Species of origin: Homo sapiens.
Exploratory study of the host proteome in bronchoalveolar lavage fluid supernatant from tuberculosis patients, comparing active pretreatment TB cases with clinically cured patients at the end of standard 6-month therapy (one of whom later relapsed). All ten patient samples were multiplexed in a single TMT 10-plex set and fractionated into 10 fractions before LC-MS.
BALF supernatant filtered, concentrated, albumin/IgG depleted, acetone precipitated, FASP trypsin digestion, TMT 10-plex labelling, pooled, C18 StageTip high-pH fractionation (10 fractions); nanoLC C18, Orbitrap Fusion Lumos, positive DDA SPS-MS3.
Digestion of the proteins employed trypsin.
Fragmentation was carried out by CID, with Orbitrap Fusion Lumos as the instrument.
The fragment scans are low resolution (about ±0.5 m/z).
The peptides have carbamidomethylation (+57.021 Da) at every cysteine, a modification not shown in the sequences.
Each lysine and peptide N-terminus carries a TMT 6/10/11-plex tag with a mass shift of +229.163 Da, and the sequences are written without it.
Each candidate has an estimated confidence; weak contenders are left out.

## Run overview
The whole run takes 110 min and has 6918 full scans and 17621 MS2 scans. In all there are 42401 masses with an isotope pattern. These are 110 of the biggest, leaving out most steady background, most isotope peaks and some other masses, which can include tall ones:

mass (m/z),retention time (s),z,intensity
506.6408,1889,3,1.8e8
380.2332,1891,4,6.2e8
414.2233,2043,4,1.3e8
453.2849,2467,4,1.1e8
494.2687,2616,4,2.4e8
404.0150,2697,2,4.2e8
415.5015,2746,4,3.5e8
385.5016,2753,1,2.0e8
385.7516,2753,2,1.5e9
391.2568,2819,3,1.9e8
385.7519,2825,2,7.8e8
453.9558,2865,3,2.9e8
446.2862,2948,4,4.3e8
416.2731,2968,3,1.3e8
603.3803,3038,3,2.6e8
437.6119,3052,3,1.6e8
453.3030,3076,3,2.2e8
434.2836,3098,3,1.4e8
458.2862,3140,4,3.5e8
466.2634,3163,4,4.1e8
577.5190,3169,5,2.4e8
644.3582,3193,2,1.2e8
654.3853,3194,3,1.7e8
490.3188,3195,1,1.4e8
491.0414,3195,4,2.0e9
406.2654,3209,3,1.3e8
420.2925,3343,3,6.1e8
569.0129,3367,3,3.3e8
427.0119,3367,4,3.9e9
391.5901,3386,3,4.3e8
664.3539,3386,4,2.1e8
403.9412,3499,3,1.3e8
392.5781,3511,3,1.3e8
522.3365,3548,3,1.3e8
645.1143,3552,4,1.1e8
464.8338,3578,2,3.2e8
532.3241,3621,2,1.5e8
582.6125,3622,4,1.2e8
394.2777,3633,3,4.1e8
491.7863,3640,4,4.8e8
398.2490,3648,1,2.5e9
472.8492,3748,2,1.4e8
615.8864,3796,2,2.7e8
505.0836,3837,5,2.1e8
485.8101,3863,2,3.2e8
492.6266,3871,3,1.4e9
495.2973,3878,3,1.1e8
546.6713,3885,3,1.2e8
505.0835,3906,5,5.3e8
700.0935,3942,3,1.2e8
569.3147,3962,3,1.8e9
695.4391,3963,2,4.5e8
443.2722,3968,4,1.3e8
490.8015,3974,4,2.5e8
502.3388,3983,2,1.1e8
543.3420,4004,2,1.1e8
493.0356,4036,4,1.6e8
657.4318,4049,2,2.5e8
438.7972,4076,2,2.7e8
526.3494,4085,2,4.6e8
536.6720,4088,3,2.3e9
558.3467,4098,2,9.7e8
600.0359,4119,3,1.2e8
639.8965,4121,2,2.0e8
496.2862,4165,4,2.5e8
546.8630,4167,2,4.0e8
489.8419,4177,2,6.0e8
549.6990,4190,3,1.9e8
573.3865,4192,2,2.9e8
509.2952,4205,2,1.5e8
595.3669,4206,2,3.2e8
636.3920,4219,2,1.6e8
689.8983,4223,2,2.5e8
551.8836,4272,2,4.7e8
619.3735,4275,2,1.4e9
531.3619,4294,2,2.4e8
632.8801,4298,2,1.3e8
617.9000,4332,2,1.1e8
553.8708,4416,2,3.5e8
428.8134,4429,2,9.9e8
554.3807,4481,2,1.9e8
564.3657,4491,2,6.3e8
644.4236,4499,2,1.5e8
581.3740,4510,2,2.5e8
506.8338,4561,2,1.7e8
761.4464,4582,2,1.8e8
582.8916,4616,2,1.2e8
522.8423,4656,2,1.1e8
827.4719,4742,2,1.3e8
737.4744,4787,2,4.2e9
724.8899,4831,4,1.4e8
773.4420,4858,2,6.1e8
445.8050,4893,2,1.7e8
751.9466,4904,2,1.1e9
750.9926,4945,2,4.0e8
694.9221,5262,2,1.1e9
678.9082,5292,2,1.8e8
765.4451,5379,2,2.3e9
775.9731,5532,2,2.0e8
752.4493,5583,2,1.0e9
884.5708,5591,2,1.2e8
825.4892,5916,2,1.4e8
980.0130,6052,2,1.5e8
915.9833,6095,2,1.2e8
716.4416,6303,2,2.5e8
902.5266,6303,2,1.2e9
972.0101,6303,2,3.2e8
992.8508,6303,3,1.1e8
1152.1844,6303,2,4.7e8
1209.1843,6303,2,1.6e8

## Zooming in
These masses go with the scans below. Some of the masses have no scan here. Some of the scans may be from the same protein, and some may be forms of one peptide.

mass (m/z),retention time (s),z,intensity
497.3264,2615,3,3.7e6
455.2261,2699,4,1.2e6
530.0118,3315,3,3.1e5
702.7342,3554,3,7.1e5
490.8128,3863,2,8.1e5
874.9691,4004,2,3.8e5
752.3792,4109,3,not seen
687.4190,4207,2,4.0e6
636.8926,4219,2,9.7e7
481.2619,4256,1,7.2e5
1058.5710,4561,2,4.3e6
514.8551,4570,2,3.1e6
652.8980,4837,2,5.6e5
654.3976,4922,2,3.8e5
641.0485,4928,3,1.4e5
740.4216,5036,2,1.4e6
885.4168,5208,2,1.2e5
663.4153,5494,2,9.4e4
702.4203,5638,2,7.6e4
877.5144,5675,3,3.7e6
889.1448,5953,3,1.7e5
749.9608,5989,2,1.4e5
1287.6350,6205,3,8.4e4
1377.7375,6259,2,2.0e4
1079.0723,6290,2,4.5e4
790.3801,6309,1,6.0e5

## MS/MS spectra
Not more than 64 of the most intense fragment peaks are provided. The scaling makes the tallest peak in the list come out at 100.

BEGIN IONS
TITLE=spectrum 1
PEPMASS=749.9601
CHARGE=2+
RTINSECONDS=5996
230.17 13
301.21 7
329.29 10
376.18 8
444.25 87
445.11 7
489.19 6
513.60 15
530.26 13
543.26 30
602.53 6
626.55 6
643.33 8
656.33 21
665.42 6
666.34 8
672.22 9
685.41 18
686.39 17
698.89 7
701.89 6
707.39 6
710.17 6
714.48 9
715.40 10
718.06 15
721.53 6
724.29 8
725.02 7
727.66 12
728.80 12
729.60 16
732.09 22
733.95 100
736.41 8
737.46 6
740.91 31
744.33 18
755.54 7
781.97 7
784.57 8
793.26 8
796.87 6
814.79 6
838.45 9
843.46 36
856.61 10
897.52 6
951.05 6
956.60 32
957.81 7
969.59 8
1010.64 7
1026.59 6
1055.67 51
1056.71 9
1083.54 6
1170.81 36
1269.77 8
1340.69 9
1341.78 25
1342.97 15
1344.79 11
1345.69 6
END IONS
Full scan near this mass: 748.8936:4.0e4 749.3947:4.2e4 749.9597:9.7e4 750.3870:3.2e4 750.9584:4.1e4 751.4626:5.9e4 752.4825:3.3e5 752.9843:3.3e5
What each peak is: 530.26 y6, 643.33 y7 +L, 744.33 y8 +T, 843.46 y9 +V, 956.60 y10 +I, 1055.67 y11 +V, 1170.81 y12 +D, 329.29 b1 +V, 444.25 b2 +D, 543.26 b3 +V, 656.33 b4 +I, 755.54 b5 +V, 856.61 b6 +T, 969.59 b7 +L, 1026.59 b8 +G, 1083.54 b9 +G, 838.45 b6-18, 301.21 a1, 740.91 precursor-18^2+, 445.11 b2 isotope, 1056.71 y11 isotope
Proposed sequence: VDVIVTLGGLAGR
Chance of being right: 99%

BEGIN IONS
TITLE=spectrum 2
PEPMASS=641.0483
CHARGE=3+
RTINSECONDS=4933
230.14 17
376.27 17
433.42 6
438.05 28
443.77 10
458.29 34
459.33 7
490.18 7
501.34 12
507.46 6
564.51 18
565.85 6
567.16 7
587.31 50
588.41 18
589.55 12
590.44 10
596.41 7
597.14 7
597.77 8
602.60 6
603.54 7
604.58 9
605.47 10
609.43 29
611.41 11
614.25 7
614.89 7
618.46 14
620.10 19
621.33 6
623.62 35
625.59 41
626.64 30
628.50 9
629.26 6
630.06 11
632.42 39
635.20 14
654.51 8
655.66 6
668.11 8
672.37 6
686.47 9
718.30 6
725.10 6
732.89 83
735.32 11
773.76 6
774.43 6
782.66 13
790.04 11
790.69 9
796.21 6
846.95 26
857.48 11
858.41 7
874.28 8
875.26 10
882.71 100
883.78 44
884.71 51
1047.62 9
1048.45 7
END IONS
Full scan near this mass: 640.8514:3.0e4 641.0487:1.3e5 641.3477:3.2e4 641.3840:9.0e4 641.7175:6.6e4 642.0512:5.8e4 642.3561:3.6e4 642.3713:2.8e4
What each peak is: 376.27 y1 +K, 490.18 y2 +N, 587.31 y3 +P, 686.47 y4 +V, 1047.62 y7 +PYT, 602.60 y8^2+ +R, 732.89 y10^2+ +FL, 790.04 y11^2+ +D, 458.29 b2 +LD, 605.47 b3 +F, 718.30 b4 +L, 438.05 b5^2+ +R, 618.46 b8^2+ +PYT, 668.11 b9^2+ +V, 773.76 b11^2+ +PN, 857.48 b5-17, 609.43 b8-18^2+, 635.20 precursor-18^3+, 459.33 b2 isotope, 588.41 y3 isotope, 858.41 b5-17 isotope
Proposed sequence: LDFLRPYTVPNK
Chance of being right: 95%

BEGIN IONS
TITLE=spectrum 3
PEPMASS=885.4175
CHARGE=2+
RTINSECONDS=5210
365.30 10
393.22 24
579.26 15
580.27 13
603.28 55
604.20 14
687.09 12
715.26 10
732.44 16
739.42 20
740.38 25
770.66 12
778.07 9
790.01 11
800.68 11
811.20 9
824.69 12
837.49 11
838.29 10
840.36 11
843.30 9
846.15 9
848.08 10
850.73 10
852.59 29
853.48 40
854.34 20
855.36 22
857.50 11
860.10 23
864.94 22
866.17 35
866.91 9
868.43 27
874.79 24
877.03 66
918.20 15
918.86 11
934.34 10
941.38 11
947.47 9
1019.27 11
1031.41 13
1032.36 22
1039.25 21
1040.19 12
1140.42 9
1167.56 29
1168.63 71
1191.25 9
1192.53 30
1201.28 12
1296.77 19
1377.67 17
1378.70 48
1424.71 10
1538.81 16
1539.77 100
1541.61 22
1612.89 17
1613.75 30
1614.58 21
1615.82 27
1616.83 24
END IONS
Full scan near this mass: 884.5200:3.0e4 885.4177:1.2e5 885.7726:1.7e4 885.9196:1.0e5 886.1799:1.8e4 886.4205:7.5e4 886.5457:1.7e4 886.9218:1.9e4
What each peak is: 603.28 y6, 732.44 y7 +E, 918.20 y8 +W, 1031.41 y9 +L, 1377.67 y11 +WC, 393.22 b1 +Y, 579.26 b2 +W, 739.42 b3 +C, 852.59 b4 +L, 1167.56 b6 +WE, 1424.71 b9 +GAQ(+0.98), 1538.81 b10 +N, 715.26 y7-17, 365.30 a1, 604.20 y6 isotope
Proposed sequence: YWCLWEGAQ(+0.98)NGR
Chance of being right: 45%
Next best: YWCLWEGAQN(+0.98)GR, 40%
The site of the modification is ambiguous.

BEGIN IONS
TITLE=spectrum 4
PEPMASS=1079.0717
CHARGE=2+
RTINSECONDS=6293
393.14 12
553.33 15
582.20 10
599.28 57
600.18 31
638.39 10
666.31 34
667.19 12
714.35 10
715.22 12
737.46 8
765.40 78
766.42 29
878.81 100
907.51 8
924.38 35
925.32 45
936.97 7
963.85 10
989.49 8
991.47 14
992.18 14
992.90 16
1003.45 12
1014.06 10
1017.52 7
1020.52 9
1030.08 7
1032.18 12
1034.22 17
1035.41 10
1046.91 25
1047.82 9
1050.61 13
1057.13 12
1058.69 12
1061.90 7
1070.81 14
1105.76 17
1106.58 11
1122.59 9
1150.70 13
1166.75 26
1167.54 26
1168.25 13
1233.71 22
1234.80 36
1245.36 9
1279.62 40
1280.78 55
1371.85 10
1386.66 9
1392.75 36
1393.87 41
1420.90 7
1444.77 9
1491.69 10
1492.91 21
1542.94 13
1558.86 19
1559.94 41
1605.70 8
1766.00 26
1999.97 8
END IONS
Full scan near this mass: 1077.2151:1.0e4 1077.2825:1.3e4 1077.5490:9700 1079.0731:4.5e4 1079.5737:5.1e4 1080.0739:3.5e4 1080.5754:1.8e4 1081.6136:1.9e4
What each peak is: 599.28 y4, 714.35 y5 +D, 924.38 y7 +PL, 1166.75 y9 +NQ, 1279.62 y10 +L, 1392.75 y11 +I, 1491.69 y12 +V, 393.14 b1 +Y, 553.33 b2 +C, 666.31 b3 +L, 765.40 b4 +V, 991.47 b6 +IL, 1105.76 b7 +N, 1233.71 b8 +Q, 1558.86 b11 +PLD, 582.20 y4-17, 907.51 y7-17, 638.39 a3, 737.46 a4, 667.19 b3 isotope, 766.42 b4 isotope, 1106.58 b7 isotope
Proposed sequence: YCLVILNQPLDNYFR
Chance of being right: 99%

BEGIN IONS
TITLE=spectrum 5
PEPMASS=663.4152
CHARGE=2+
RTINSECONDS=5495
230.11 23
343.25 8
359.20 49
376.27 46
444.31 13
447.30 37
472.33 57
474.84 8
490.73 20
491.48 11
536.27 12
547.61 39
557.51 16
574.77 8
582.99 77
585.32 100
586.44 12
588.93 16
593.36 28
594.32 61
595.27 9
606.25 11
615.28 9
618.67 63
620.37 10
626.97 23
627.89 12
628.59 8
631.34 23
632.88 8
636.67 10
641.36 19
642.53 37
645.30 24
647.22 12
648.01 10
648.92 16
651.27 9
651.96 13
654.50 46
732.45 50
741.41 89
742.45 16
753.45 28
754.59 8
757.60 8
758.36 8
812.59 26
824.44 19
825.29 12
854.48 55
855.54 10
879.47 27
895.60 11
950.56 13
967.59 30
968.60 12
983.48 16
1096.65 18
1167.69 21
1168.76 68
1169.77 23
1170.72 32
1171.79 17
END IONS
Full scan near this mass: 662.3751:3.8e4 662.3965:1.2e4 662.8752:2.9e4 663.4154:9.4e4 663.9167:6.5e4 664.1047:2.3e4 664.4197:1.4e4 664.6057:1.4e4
What each peak is: 376.27 y1 +K, 447.30 y2 +A, 594.32 y3 +F, 741.41 y4 +F, 854.48 y5 +L, 967.59 y6 +L, 359.20 b1 +E, 472.33 b2 +L, 585.32 b3 +L, 732.45 b4 +F, 879.47 b5 +F, 950.56 b6 +A, 444.31 a2, 557.51 a3, 654.50 precursor-18^2+, 586.44 b3 isotope, 595.27 y3 isotope, 742.45 y4 isotope, 855.54 y5 isotope, 968.60 y6 isotope
Proposed sequence: ELLFFAK
Chance of being right: 99%

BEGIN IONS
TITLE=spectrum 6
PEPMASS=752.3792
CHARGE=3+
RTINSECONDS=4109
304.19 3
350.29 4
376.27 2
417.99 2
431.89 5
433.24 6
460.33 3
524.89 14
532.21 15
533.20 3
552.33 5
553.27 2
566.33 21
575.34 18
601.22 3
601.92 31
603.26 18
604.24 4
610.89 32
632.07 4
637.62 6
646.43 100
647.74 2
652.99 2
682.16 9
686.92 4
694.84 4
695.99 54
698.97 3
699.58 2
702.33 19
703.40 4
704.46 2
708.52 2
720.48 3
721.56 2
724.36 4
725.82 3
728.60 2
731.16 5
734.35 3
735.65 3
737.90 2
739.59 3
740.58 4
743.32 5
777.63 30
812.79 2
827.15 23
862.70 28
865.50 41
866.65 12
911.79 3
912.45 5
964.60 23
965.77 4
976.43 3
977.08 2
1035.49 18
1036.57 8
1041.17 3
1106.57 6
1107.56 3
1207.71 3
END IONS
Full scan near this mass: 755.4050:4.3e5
What each peak is: 304.19 y2 +ER, 532.21 y4 +VE, 603.26 y5 +A, 702.33 y6 +V, 865.50 y7 +Y, 964.60 y8 +V, 1035.49 y9 +A, 1106.57 y10 +A, 1207.71 y11 +T, 552.33 b3 +QGH, 524.89 b7^2+, 575.34 b8^2+ +T, 610.89 b9^2+ +A, 646.43 b10^2+ +A, 695.99 b11^2+ +V, 777.63 b12^2+ +Y, 827.15 b13^2+ +V, 862.70 b14^2+ +A, 1041.17 b17^2+ +VEE, 566.33 b8-18^2+, 601.92 b9-18^2+, 533.20 y4 isotope, 553.27 b3 isotope, 703.40 y6 isotope, 866.65 y7 isotope, 965.77 y8 isotope, 1036.57 y9 isotope, 1107.56 y10 isotope
Proposed sequence: QGHFYGETAAVYVAVEER
Chance of being right: 99%

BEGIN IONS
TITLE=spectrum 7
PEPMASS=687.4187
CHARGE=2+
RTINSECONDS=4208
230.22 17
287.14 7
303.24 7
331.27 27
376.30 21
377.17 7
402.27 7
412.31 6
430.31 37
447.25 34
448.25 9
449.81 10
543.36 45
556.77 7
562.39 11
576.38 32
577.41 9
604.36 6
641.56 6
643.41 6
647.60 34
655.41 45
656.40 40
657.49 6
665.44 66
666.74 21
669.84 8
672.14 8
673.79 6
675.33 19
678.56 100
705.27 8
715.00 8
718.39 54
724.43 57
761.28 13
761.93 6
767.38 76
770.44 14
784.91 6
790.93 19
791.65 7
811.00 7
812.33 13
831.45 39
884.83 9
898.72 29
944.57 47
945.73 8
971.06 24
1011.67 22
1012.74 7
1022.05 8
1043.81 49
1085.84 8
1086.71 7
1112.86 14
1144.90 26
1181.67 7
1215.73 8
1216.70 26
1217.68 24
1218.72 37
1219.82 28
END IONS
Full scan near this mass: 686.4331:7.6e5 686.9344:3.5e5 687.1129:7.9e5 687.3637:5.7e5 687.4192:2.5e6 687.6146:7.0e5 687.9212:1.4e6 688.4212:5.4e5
What each peak is: 604.36 y5, 718.39 y6 +N, 831.45 y7 +L, 944.57 y8 +I, 1043.81 y9 +V, 331.27 b1 +T, 430.31 b2 +V, 543.36 b3 +I, 770.44 b5 +LN, 898.72 b6 +Q, 1011.67 b7 +L, 1112.86 b8 +T, 412.31 b2-18, 1181.67 b9-18, 303.24 a1, 402.27 a2, 678.56 precursor-18^2+, 945.73 y8 isotope, 1012.74 b7 isotope
Proposed sequence: TVILNQLTSR
Chance of being right: 99%

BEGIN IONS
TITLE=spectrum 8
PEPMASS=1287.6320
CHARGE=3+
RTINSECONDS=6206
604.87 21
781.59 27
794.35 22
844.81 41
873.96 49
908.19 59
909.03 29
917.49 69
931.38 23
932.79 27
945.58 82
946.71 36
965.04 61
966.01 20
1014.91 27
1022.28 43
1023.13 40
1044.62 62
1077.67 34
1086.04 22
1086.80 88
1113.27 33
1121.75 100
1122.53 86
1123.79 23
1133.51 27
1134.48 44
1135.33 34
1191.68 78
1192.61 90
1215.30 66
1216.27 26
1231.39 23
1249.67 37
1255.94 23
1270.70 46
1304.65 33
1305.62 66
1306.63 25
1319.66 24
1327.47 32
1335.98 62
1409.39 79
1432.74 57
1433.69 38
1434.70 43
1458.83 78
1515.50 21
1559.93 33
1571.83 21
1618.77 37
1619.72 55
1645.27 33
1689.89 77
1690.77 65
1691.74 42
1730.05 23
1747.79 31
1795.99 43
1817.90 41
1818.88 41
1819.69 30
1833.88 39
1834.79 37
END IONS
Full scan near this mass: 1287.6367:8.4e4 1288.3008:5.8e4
What each peak is: 945.58 y8, 1044.62 y9 +V, 1191.68 y10 +F, 1304.65 y11 +L, 1618.77 y13 +WQ, 1817.90 y15 +QA, 1014.91 y17^2+ +PI, 794.35 b5, 1133.51 b8 +HSD, 1319.66 b10 +GQ(+0.98), 873.96 b14^2+, 1833.88 b15 +S, 917.49 b15^2+, 1335.98 b22^2+, 1409.39 b23^2+ +F, 1458.83 b24^2+ +V, 1645.27 b27^2+ +NEE, 1730.05 b29-18^2+, 1086.80 y19^2+ or b18^2+, 1215.30 y21^2+ or b20^2+, 1432.74 b11 or y12, 1689.89 y14 or b13, 946.71 y8 isotope, 1818.88 y15 isotope, 1834.79 b15 isotope
Proposed sequence: YLCGAHSDGQ(+0.98)LQEGSPIQAWQLFVNEESTIPR
Chance of being right: 50%
Next best: YLCGAHSDGQLQEGSPIQAWQ(+0.98)LFVNEESTIPR, 20%; YLCGAHSDGQLQ(+0.98)EGSPIQAWQLFVNEESTIPR, 15%; YLCGAHSDGQLQEGSPIQAWQLFVNEESTIPR isolated at M+1, 5%

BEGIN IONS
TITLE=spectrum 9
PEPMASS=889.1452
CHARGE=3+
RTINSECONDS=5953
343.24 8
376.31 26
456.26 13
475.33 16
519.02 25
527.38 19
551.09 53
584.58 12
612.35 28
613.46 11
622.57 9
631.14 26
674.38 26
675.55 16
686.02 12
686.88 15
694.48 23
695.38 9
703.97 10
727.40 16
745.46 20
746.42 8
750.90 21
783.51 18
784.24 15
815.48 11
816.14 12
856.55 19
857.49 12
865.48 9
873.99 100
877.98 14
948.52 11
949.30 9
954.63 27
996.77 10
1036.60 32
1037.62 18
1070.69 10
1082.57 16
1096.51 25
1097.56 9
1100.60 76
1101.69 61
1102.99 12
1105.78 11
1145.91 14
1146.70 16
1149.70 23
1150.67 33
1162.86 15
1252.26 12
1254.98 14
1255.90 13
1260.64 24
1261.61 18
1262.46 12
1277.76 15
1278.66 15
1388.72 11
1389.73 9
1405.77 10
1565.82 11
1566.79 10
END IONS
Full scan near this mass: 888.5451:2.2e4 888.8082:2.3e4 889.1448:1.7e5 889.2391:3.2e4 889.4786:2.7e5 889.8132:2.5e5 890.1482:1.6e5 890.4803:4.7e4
What each peak is: 376.31 y1 +K, 475.33 y2 +V, 612.35 y3 +H, 727.40 y4 +D, 1100.60 y7 +PFE, 551.09 y7^2+, 1260.64 y8 +C, 1388.72 y9 +Q, 815.48 y11^2+ +LQ, 996.77 y14^2+ +AQY, 1105.78 y16^2+ +AF, 343.24 b1 +L, 456.26 b2 +I, 527.38 b3 +A, 674.38 b4 +F, 745.46 b5 +A, 1036.60 b7 +QY, 1149.70 b8 +L, 1277.76 b9 +Q, 1405.77 b10 +Q, 1565.82 b11 +C, 783.51 b11^2+, 1145.91 b17^2+, 1082.57 y7-18, 686.02 y9-18^2+, 856.55 y5 or b6-17, 1096.51 b16^2+ or y16-18^2+, 613.46 y3 isotope, 746.42 b5 isotope, 1037.62 b7 isotope, 1101.69 y7 isotope, 1261.61 y8 isotope, 1278.66 b9 isotope, 1389.73 y9 isotope, 1566.79 b11 isotope
Proposed sequence: LIAFAQYLQQCPFEDHVK
Chance of being right: 99%

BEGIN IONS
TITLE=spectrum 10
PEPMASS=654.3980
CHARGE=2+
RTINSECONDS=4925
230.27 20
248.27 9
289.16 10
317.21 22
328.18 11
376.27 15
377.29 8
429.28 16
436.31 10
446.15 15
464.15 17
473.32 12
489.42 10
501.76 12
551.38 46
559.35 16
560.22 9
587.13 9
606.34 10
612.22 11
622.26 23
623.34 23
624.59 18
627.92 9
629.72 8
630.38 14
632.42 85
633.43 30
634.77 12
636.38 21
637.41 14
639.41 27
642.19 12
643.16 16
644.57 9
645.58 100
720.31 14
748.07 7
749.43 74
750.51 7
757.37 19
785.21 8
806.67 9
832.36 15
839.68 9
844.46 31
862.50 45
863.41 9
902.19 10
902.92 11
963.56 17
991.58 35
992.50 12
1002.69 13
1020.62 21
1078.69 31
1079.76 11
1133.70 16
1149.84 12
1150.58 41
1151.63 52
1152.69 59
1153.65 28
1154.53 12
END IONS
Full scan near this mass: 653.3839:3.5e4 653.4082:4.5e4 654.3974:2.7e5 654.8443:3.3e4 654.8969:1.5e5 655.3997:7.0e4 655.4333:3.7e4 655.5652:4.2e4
What each peak is: 559.35 y5, 757.37 y7 +VV, 844.46 y8 +S, 991.58 y9 +F, 317.21 b1 +S, 464.15 b2 +F, 551.38 b3 +S, 749.43 b5 +VV, 862.50 b6 +I, 963.56 b7 +T, 1020.62 b8 +G, 1133.70 b9 +L, 328.18 y3-17, 429.28 y4-17, 632.42 b4-18, 289.16 a1, 436.31 a2, 446.15 y4 or b2-18, 645.58 precursor-18^2+, 633.43 b4-18 isotope, 750.51 b5 isotope, 863.41 b6 isotope, 992.50 y9 isotope
Proposed sequence: SFSVVITGLR
Chance of being right: 99%

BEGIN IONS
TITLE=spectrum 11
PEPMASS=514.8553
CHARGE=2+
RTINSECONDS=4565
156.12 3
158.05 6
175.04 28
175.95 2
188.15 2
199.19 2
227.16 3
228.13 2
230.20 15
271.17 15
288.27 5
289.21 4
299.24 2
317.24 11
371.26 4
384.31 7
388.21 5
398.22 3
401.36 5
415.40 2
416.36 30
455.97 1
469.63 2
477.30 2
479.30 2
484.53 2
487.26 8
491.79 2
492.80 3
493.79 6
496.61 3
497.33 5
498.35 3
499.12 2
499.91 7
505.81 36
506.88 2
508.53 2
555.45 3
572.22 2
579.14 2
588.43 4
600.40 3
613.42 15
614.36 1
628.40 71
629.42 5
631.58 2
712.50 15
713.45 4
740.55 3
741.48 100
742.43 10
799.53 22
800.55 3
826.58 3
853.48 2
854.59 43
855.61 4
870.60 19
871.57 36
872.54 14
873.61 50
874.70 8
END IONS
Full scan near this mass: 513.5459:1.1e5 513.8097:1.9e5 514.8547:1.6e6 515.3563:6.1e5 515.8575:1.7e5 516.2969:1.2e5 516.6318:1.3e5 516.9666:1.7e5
What each peak is: 175.04 y1 +R, 288.27 y2 +L, 401.36 y3 +L, 613.42 y5 +VL, 712.50 y6 +V, 317.24 b1 +S, 416.36 b2 +V, 628.40 b4 +VL, 741.48 b5 +L, 854.59 b6 +L, 158.05 y1-17, 271.17 y2-17, 384.31 y3-17, 398.22 b2-18, 388.21 a2, 487.26 a3, 600.40 a4, 826.58 a6, 505.81 precursor-18^2+, 614.36 y5 isotope, 629.42 b4 isotope, 742.43 b5 isotope, 855.61 b6 isotope
Proposed sequence: SVVLLLR
Chance of being right: 98%

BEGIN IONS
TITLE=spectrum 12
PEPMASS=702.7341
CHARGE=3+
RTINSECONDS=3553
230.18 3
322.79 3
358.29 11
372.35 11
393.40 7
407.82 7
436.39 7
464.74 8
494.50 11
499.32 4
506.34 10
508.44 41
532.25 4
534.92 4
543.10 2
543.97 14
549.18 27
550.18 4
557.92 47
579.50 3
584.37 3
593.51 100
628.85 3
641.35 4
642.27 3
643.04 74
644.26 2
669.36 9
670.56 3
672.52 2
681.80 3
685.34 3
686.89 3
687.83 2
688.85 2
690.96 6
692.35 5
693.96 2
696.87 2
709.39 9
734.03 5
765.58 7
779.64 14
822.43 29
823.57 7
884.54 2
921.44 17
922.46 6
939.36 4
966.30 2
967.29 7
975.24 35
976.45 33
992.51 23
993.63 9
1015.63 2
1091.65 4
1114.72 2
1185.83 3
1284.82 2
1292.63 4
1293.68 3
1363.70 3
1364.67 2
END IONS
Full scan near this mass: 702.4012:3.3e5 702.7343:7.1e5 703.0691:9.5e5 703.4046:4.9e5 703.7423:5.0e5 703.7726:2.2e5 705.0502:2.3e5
What each peak is: 709.39 y5, 822.43 y6 +L, 921.44 y7 +V, 992.51 y8 +A, 1091.65 y9 +V, 1292.63 y12 +GGS, 1363.70 y13 +A, 322.79 b2^2+ +KG, 372.35 b3^2+ +V, 407.82 b4^2+ +A, 436.39 b5^2+ +G, 464.74 b6^2+ +G, 1015.63 b7 +S, 508.44 b7^2+, 1114.72 b8 +V, 557.92 b8^2+, 1185.83 b9 +A, 593.51 b9^2+, 1284.82 b10 +V, 643.04 b10^2+, 779.64 b12^2+ +LC, 532.25 y4-17, 692.35 y5-17, 584.37 b9-18^2+, 549.18 y4 or b8-18^2+, 823.57 y6 isotope, 922.46 y7 isotope, 993.63 y8 isotope, 1293.68 y12 isotope, 1364.67 y13 isotope
Proposed sequence: KGVAGGSVAVLCPYNR
Chance of being right: 99%

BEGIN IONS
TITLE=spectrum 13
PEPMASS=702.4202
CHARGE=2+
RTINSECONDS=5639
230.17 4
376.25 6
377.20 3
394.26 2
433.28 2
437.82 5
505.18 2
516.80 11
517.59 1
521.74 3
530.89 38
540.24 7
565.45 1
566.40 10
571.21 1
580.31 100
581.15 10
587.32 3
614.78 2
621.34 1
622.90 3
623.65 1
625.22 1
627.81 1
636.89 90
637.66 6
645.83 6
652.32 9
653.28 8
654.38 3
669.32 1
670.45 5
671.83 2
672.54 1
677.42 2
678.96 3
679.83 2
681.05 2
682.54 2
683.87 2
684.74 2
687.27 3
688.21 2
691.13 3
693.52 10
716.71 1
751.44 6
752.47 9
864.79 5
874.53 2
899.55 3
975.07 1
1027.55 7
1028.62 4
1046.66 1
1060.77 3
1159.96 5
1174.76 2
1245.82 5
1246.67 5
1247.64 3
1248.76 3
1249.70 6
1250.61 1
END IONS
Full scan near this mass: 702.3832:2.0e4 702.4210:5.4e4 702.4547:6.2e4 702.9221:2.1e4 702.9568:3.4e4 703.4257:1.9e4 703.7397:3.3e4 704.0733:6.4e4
What each peak is: 376.25 y1 +K, 652.32 y3 +FE, 751.44 y4 +V, 1027.55 y6 +YL, 377.20 b1 +F, 540.24 b2 +Y, 752.47 b4 +LV, 899.55 b5 +F, 693.52 precursor-18^2+
Proposed sequence: FYLVFEK
Chance of being right: 90%

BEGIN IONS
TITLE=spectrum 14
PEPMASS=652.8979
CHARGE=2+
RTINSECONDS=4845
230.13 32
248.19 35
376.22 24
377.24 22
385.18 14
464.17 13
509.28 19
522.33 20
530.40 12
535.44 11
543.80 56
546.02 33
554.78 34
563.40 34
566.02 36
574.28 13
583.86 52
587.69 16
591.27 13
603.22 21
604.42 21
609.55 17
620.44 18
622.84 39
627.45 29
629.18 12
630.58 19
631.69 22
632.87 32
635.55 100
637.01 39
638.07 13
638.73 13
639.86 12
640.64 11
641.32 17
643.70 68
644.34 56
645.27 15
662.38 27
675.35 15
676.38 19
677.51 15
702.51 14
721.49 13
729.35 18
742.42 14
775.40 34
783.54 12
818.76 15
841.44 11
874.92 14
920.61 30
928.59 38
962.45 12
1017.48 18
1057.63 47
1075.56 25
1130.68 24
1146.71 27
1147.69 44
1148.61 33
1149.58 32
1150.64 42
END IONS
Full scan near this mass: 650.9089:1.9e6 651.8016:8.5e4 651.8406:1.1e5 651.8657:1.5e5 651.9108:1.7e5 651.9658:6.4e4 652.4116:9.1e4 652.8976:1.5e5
What each peak is: 530.40 y4, 742.42 y6 +VI, 841.44 y7 +V, 928.59 y8 +S, 464.17 b2 +FS, 563.40 b3 +V, 662.38 b4 +V, 775.40 b5 +I, 1017.48 b7 +NQ, 1130.68 b8 +L, 535.44 a3
Proposed sequence: FSVVINQLR
Chance of being right: 99%

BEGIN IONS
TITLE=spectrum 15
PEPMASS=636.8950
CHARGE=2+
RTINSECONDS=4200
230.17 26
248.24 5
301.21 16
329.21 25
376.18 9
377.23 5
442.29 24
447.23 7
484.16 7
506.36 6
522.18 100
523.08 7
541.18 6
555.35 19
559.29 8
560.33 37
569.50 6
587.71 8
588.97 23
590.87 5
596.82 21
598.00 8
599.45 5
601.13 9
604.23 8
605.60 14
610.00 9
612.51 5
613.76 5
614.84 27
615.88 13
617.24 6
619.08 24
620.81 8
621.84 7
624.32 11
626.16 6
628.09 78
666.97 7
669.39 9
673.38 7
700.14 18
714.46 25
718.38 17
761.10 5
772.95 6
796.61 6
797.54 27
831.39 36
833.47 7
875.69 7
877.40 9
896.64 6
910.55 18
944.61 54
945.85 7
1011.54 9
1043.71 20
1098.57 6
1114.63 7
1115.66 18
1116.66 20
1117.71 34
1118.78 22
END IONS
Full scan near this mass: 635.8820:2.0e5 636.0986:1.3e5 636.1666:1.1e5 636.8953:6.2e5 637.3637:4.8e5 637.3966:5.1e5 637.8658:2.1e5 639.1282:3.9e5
Compared with scan 7, this peptide measures about 101.05 Da lighter. The peaks in common include that scan's y5, y6, y7 and y8. Moved by the same mass: scan 7's b2 to 329.21 (b1 here), b3 to 442.29 (b2 here), b5 to 669.39 (b4 here), b6 to 797.54 (b5 here), b7 to 910.55 (b6 here).
What each peak is: 604.23 y5, 718.38 y6 +N, 831.39 y7 +L, 944.61 y8 +I, 329.21 b1 +V, 442.29 b2 +I, 555.35 b3 +L, 669.39 b4 +N, 797.54 b5 +Q, 910.55 b6 +L, 1011.54 b7 +T, 1098.57 b8 +S, 301.21 a1, 628.09 precursor-18^2+
Proposed sequence: VILNQLTSR
Chance of being right: 99%

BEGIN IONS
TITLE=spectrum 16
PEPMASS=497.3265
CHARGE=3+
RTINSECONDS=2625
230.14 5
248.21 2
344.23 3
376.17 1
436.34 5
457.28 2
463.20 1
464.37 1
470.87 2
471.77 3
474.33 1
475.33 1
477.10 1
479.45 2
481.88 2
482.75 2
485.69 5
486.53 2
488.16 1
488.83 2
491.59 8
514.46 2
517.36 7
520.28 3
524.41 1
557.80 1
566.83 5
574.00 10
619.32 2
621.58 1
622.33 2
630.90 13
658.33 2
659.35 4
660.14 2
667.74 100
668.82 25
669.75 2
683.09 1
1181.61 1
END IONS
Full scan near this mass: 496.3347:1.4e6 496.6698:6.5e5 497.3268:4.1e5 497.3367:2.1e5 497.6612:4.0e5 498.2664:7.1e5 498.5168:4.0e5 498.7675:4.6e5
What each peak is: 520.28 y3 +GSK, 619.32 y4 +V, 488.83 y5^2+ +K, 517.36 y6^2+ +G, 574.00 y7^2+ +L, 344.23 b1 +N, 457.28 b2 +L, 436.34 b4^2+ +GK, 485.69 b5^2+ +V, 491.59 precursor-18^3+
Proposed sequence: NLGKVGSK
Chance of being right: 99%

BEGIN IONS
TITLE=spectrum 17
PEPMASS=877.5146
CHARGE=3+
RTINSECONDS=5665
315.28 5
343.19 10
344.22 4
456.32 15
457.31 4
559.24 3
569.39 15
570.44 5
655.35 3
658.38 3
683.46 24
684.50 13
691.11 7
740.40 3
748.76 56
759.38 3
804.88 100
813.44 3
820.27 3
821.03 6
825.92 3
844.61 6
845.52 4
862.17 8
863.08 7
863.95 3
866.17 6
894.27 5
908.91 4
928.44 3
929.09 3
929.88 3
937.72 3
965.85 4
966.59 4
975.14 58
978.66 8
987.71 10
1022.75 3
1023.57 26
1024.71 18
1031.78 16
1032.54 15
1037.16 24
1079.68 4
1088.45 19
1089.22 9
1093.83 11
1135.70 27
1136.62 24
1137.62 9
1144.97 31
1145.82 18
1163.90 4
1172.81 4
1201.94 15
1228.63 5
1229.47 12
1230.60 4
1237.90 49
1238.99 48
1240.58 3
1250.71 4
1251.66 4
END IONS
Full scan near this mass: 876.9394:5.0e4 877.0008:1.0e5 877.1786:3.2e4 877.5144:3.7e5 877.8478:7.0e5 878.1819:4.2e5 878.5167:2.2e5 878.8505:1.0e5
What each peak is: 658.38 y6, 844.61 y8 +SV, 1250.71 y12, 804.88 y13^2+ +K, 862.17 y14^2+ +D, 1031.78 y17^2+ +NPQ, 1088.45 y18^2+ +L, 1144.97 y19^2+ +L, 343.19 b1 +I, 456.32 b2 +L, 569.39 b3 +L, 683.46 b4 +N, 1023.57 b7 +PQD, 691.11 b8^2+ +K, 748.76 b9^2+ +D, 937.72 b13^2+, 1228.63 b19^2+, 740.40 y7-17, 315.28 a1, 1135.70 y11 or y19-18^2+, 457.31 b2 isotope, 570.44 b3 isotope, 684.50 b4 isotope, 845.52 y8 isotope, 1024.71 b7 isotope
Proposed sequence: ILLNPQDKDGSFSVVITGLR
Chance of being right: 99%

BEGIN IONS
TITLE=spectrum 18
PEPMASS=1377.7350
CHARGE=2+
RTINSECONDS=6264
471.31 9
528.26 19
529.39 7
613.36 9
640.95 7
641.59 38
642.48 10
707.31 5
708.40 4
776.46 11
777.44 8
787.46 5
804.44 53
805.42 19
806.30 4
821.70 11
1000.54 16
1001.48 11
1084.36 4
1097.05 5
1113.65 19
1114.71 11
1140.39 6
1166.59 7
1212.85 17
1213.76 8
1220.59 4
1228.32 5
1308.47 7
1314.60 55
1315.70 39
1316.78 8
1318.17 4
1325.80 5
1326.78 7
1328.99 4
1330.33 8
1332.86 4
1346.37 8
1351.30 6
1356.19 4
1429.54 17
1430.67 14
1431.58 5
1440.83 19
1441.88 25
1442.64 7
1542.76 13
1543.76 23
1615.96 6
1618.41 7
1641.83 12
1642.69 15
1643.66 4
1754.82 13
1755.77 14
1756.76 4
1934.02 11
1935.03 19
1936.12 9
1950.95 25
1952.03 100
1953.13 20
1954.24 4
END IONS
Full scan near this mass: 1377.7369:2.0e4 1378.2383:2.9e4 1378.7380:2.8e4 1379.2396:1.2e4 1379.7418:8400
What each peak is: 707.31 y6, 1140.39 y10, 1314.60 y12 +SS, 1429.54 y13 +D, 1542.76 y14 +I, 1641.83 y15 +V, 821.70 y15^2+, 1754.82 y16 +L, 1950.95 y18 +PV, 471.31 b2 +QI, 528.26 b3 +G, 641.59 b4 +L, 804.44 b5 +Y, 1000.54 b7 +PV, 1113.65 b8 +L, 1212.85 b9 +V, 1325.80 b10 +I, 1440.83 b11 +D, 1934.02 b16, 787.46 b5-17, 613.36 a4, 776.46 a5, 529.39 b3 isotope, 642.48 b4 isotope, 805.42 b5 isotope, 1001.48 b7 isotope, 1114.71 b8 isotope, 1213.76 b9 isotope, 1315.70 y12 isotope, 1430.67 y13 isotope, 1755.77 y16 isotope
Proposed sequence: QIGLYPVLVIDSSGYVNPNYTGR
Chance of being right: 99%

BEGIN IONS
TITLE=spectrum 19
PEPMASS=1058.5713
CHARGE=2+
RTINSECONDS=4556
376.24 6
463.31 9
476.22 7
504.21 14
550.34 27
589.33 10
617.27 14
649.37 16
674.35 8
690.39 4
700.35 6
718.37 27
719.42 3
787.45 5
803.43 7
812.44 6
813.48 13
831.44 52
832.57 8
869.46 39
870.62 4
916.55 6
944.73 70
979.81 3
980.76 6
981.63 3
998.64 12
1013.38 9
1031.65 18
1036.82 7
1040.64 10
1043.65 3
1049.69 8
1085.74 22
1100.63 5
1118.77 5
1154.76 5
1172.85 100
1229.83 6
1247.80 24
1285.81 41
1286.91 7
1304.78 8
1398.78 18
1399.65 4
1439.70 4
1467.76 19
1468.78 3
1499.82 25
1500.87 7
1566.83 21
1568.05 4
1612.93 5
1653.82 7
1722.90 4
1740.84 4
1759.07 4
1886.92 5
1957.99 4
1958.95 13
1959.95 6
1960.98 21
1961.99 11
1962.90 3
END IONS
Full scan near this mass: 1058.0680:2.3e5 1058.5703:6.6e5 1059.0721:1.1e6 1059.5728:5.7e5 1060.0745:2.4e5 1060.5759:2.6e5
What each peak is: 376.24 y1 +K, 463.31 y2 +S, 550.34 y3 +S, 649.37 y4 +V, 812.44 y5 +Y, 869.46 y6 +G, 998.64 y7 +E, 1085.74 y8 +S, 1172.85 y9 +S, 1285.81 y10 +I, 1398.78 y11 +L, 1499.82 y12 +T, 1612.93 y13 +I, 504.21 b3 +GGC, 617.27 b4 +I, 718.37 b5 +T, 831.44 b6 +L, 944.73 b7 +I, 1031.65 b8 +S, 1118.77 b9 +S, 1247.80 b10 +E, 1304.78 b11 +G, 1467.76 b12 +Y, 1566.83 b13 +V, 1653.82 b14 +S, 1740.84 b15 +S, 1154.76 y9-18, 700.35 b5-18, 813.48 b6-18, 1100.63 b9-18, 1229.83 b10-18, 1722.90 b15-18, 476.22 a3, 589.33 a4, 690.39 a5, 803.43 a6, 916.55 a7, 1439.70 a12, 1049.69 precursor-18^2+, 719.42 b5 isotope, 832.57 b6 isotope, 870.62 y6 isotope, 1286.91 y10 isotope, 1399.65 y11 isotope, 1468.78 b12 isotope, 1500.87 y12 isotope
Proposed sequence: GGCITLISSEGYVSSK
Chance of being right: 99%

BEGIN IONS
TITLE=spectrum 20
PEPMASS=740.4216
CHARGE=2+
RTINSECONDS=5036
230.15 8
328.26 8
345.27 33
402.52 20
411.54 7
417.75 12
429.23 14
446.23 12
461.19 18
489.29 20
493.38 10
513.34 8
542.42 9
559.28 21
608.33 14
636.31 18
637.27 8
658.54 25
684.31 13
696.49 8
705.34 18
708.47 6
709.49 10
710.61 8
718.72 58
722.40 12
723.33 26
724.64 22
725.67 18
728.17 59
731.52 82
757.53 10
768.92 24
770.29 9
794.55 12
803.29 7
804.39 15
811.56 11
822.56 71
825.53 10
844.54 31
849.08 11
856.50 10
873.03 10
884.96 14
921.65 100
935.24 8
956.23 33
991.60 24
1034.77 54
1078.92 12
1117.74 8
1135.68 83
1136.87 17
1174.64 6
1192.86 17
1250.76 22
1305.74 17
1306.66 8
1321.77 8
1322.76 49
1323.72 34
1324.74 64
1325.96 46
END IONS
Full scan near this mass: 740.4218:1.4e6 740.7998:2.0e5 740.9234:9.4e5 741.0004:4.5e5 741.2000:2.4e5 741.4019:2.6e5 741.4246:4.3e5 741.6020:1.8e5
Relative to scan 10, the neutral mass is about 172.05 Da heavier. Shared peaks include scan 10's y5, y7, y8 and y9. Moved by the same mass: that scan's b1 to 489.29 (b3 here), b2 to 636.31 (b4 here), b3 to 723.33 (b5 here), b5 to 921.65 (b7 here), b6 to 1034.77 (b8 here).
What each peak is: 446.23 y4, 559.28 y5 +I, 658.54 y6 +V, 757.53 y7 +V, 844.54 y8 +S, 991.60 y9 +F, 1078.92 y10 +S, 1135.68 y11 +G, 402.52 b2 +DG, 489.29 b3 +S, 636.31 b4 +F, 723.33 b5 +S, 822.56 b6 +V, 921.65 b7 +V, 1034.77 b8 +I, 1192.86 b10 +TG, 1305.74 b11 +L, 328.26 y3-17, 429.23 y4-17, 542.42 y5-17, 705.34 b5-18, 804.39 b6-18, 1174.64 b10-18, 461.19 a3, 608.33 a4, 345.27 y3 or b1, 1117.74 b9-18 or y11-18, 731.52 precursor-18^2+, 637.27 b4 isotope, 1136.87 y11 isotope, 1306.66 b11 isotope
Proposed sequence: DGSFSVVITGLR
Chance of being right: 99%

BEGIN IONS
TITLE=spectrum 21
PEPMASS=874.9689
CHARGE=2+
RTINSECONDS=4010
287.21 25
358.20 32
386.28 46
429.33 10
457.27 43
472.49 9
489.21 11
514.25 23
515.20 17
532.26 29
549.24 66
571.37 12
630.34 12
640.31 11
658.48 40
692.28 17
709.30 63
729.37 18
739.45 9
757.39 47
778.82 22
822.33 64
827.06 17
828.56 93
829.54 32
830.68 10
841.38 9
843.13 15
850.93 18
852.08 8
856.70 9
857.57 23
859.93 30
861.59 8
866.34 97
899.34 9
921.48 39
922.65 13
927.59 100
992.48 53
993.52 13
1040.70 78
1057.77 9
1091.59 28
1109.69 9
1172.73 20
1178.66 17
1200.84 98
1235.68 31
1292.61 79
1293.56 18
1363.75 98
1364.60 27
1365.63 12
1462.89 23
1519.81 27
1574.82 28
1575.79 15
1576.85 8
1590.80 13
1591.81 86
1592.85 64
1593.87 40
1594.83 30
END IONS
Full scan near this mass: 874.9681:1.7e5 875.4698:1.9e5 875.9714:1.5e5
Relative to scan 12, this peptide measures about 357.26 Da lighter. The peaks in common include scan 12's y5, y6, y7, y8, y9, y12 and y13. Shifted by that mass: that scan's b7 to 658.48 (b6 here), b8 to 757.39 (b7 here), b9 to 828.56 (b8 here), b10 to 927.59 (b9 here).
What each peak is: 549.24 y4, 709.30 y5 +C, 822.33 y6 +L, 921.48 y7 +V, 992.48 y8 +A, 1091.59 y9 +V, 1178.66 y10 +S, 1235.68 y11 +G, 1292.61 y12 +G, 1363.75 y13 +A, 1462.89 y14 +V, 287.21 b1 +G, 386.28 b2 +V, 457.27 b3 +A, 514.25 b4 +G, 571.37 b5 +G, 658.48 b6 +S, 757.39 b7 +V, 828.56 b8 +A, 927.59 b9 +V, 1040.70 b10 +L, 1574.82 b14, 532.26 y4-17, 692.28 y5-17, 640.31 b6-18, 739.45 b7-18, 358.20 a2, 429.33 a3, 630.34 a6, 866.34 precursor-18^2+, 829.54 b8 isotope, 922.65 y7 isotope, 993.52 y8 isotope, 1293.56 y12 isotope, 1364.60 y13 isotope, 1575.79 b14 isotope
Proposed sequence: GVAGGSVAVLCPYNR
Chance of being right: 99%

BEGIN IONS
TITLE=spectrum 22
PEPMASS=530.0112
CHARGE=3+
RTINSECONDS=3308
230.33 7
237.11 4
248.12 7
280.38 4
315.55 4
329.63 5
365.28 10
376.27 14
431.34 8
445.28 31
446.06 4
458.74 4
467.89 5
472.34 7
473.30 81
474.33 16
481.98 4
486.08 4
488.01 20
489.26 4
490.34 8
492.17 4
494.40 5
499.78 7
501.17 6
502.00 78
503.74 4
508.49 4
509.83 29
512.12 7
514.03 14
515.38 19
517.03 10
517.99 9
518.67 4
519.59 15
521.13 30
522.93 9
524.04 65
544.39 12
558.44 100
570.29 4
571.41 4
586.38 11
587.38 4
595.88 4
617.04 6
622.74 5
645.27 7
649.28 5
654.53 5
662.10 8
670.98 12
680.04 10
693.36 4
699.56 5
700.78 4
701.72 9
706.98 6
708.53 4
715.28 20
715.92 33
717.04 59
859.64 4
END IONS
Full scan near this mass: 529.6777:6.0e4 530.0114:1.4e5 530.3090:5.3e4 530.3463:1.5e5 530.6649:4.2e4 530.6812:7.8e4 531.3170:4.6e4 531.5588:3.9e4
What each peak is: 376.27 y1 +K, 473.30 y2 +P, 586.38 y3 +L, 699.56 y4 +L, 859.64 y5 +C, 365.28 b3^2+ +KAA, 445.28 b4^2+ +C, 502.00 b5^2+ +L, 558.44 b6^2+ +L, 524.04 precursor-18^3+, 474.33 y2 isotope
Proposed sequence: KAACLLPK
Chance of being right: 99%

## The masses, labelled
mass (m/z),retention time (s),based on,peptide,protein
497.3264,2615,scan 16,NLGKVGSK,ALB
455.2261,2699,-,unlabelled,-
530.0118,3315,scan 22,KAACLLPK,ALB
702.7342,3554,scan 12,KGVAGGSVAVLCPYNR,PIGR
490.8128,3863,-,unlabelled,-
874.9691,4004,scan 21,GVAGGSVAVLCPYNR,PIGR
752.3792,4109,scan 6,QGHFYGETAAVYVAVEER,PIGR
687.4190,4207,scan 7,TVILNQLTSR,PIGR
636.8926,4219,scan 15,VILNQLTSR,PIGR
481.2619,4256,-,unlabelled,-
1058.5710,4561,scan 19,GGCITLISSEGYVSSK,PIGR
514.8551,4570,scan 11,SVVLLLR,ALB
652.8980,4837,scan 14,FSVVINQLR,PIGR
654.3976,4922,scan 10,SFSVVITGLR,PIGR
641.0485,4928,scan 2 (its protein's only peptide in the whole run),LDFLRPYTVPNK,PSMB7 (rests on one peptide)
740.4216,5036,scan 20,DGSFSVVITGLR,PIGR
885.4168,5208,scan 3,YWCLWEGAQ(+0.98)NGR (site uncertain),PIGR
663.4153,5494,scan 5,ELLFFAK,ALB
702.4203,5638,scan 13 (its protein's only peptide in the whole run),FYLVFEK,MKNK2 (or a close relative) (rests on one peptide)
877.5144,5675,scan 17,ILLNPQDKDGSFSVVITGLR,PIGR
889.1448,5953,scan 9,LIAFAQYLQQCPFEDHVK,ALB
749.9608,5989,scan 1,VDVIVTLGGLAGR,TPK1
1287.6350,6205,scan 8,YLCGAHSDGQ(+0.98)LQEGSPIQAWQLFVNEESTIPR (modification uncertain),PIGR
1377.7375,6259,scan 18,QIGLYPVLVIDSSGYVNPNYTGR,PIGR
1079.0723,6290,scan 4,YCLVILNQPLDNYFR,TPK1
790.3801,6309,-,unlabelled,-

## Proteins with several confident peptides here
- Scans 1 and 4: 2 peptides of Thiamine pyrophosphokinase 1 (TPK1, Q9H3S4). These scans cover residues 19-33 and 119-131 of its 243 residues.
- Scans 3, 6, 7, 8, 10, 12, 14, 15, 17, 18, 19, 20 and 21: 13 peptides of Polymeric immunoglobulin receptor (PIGR, P01833). These scans cover residues 62-77, 168-190, 203-211, 297-316, 323-354, 360-375, 383-394, 425-434 and 548-565 of its 764 residues.
- Scans 5, 9, 11, 16 and 22: 5 peptides of Albumin (ALB, P02768). These scans cover residues 48-65, 177-183, 198-205, 366-372 and 453-460 of its 609 residues.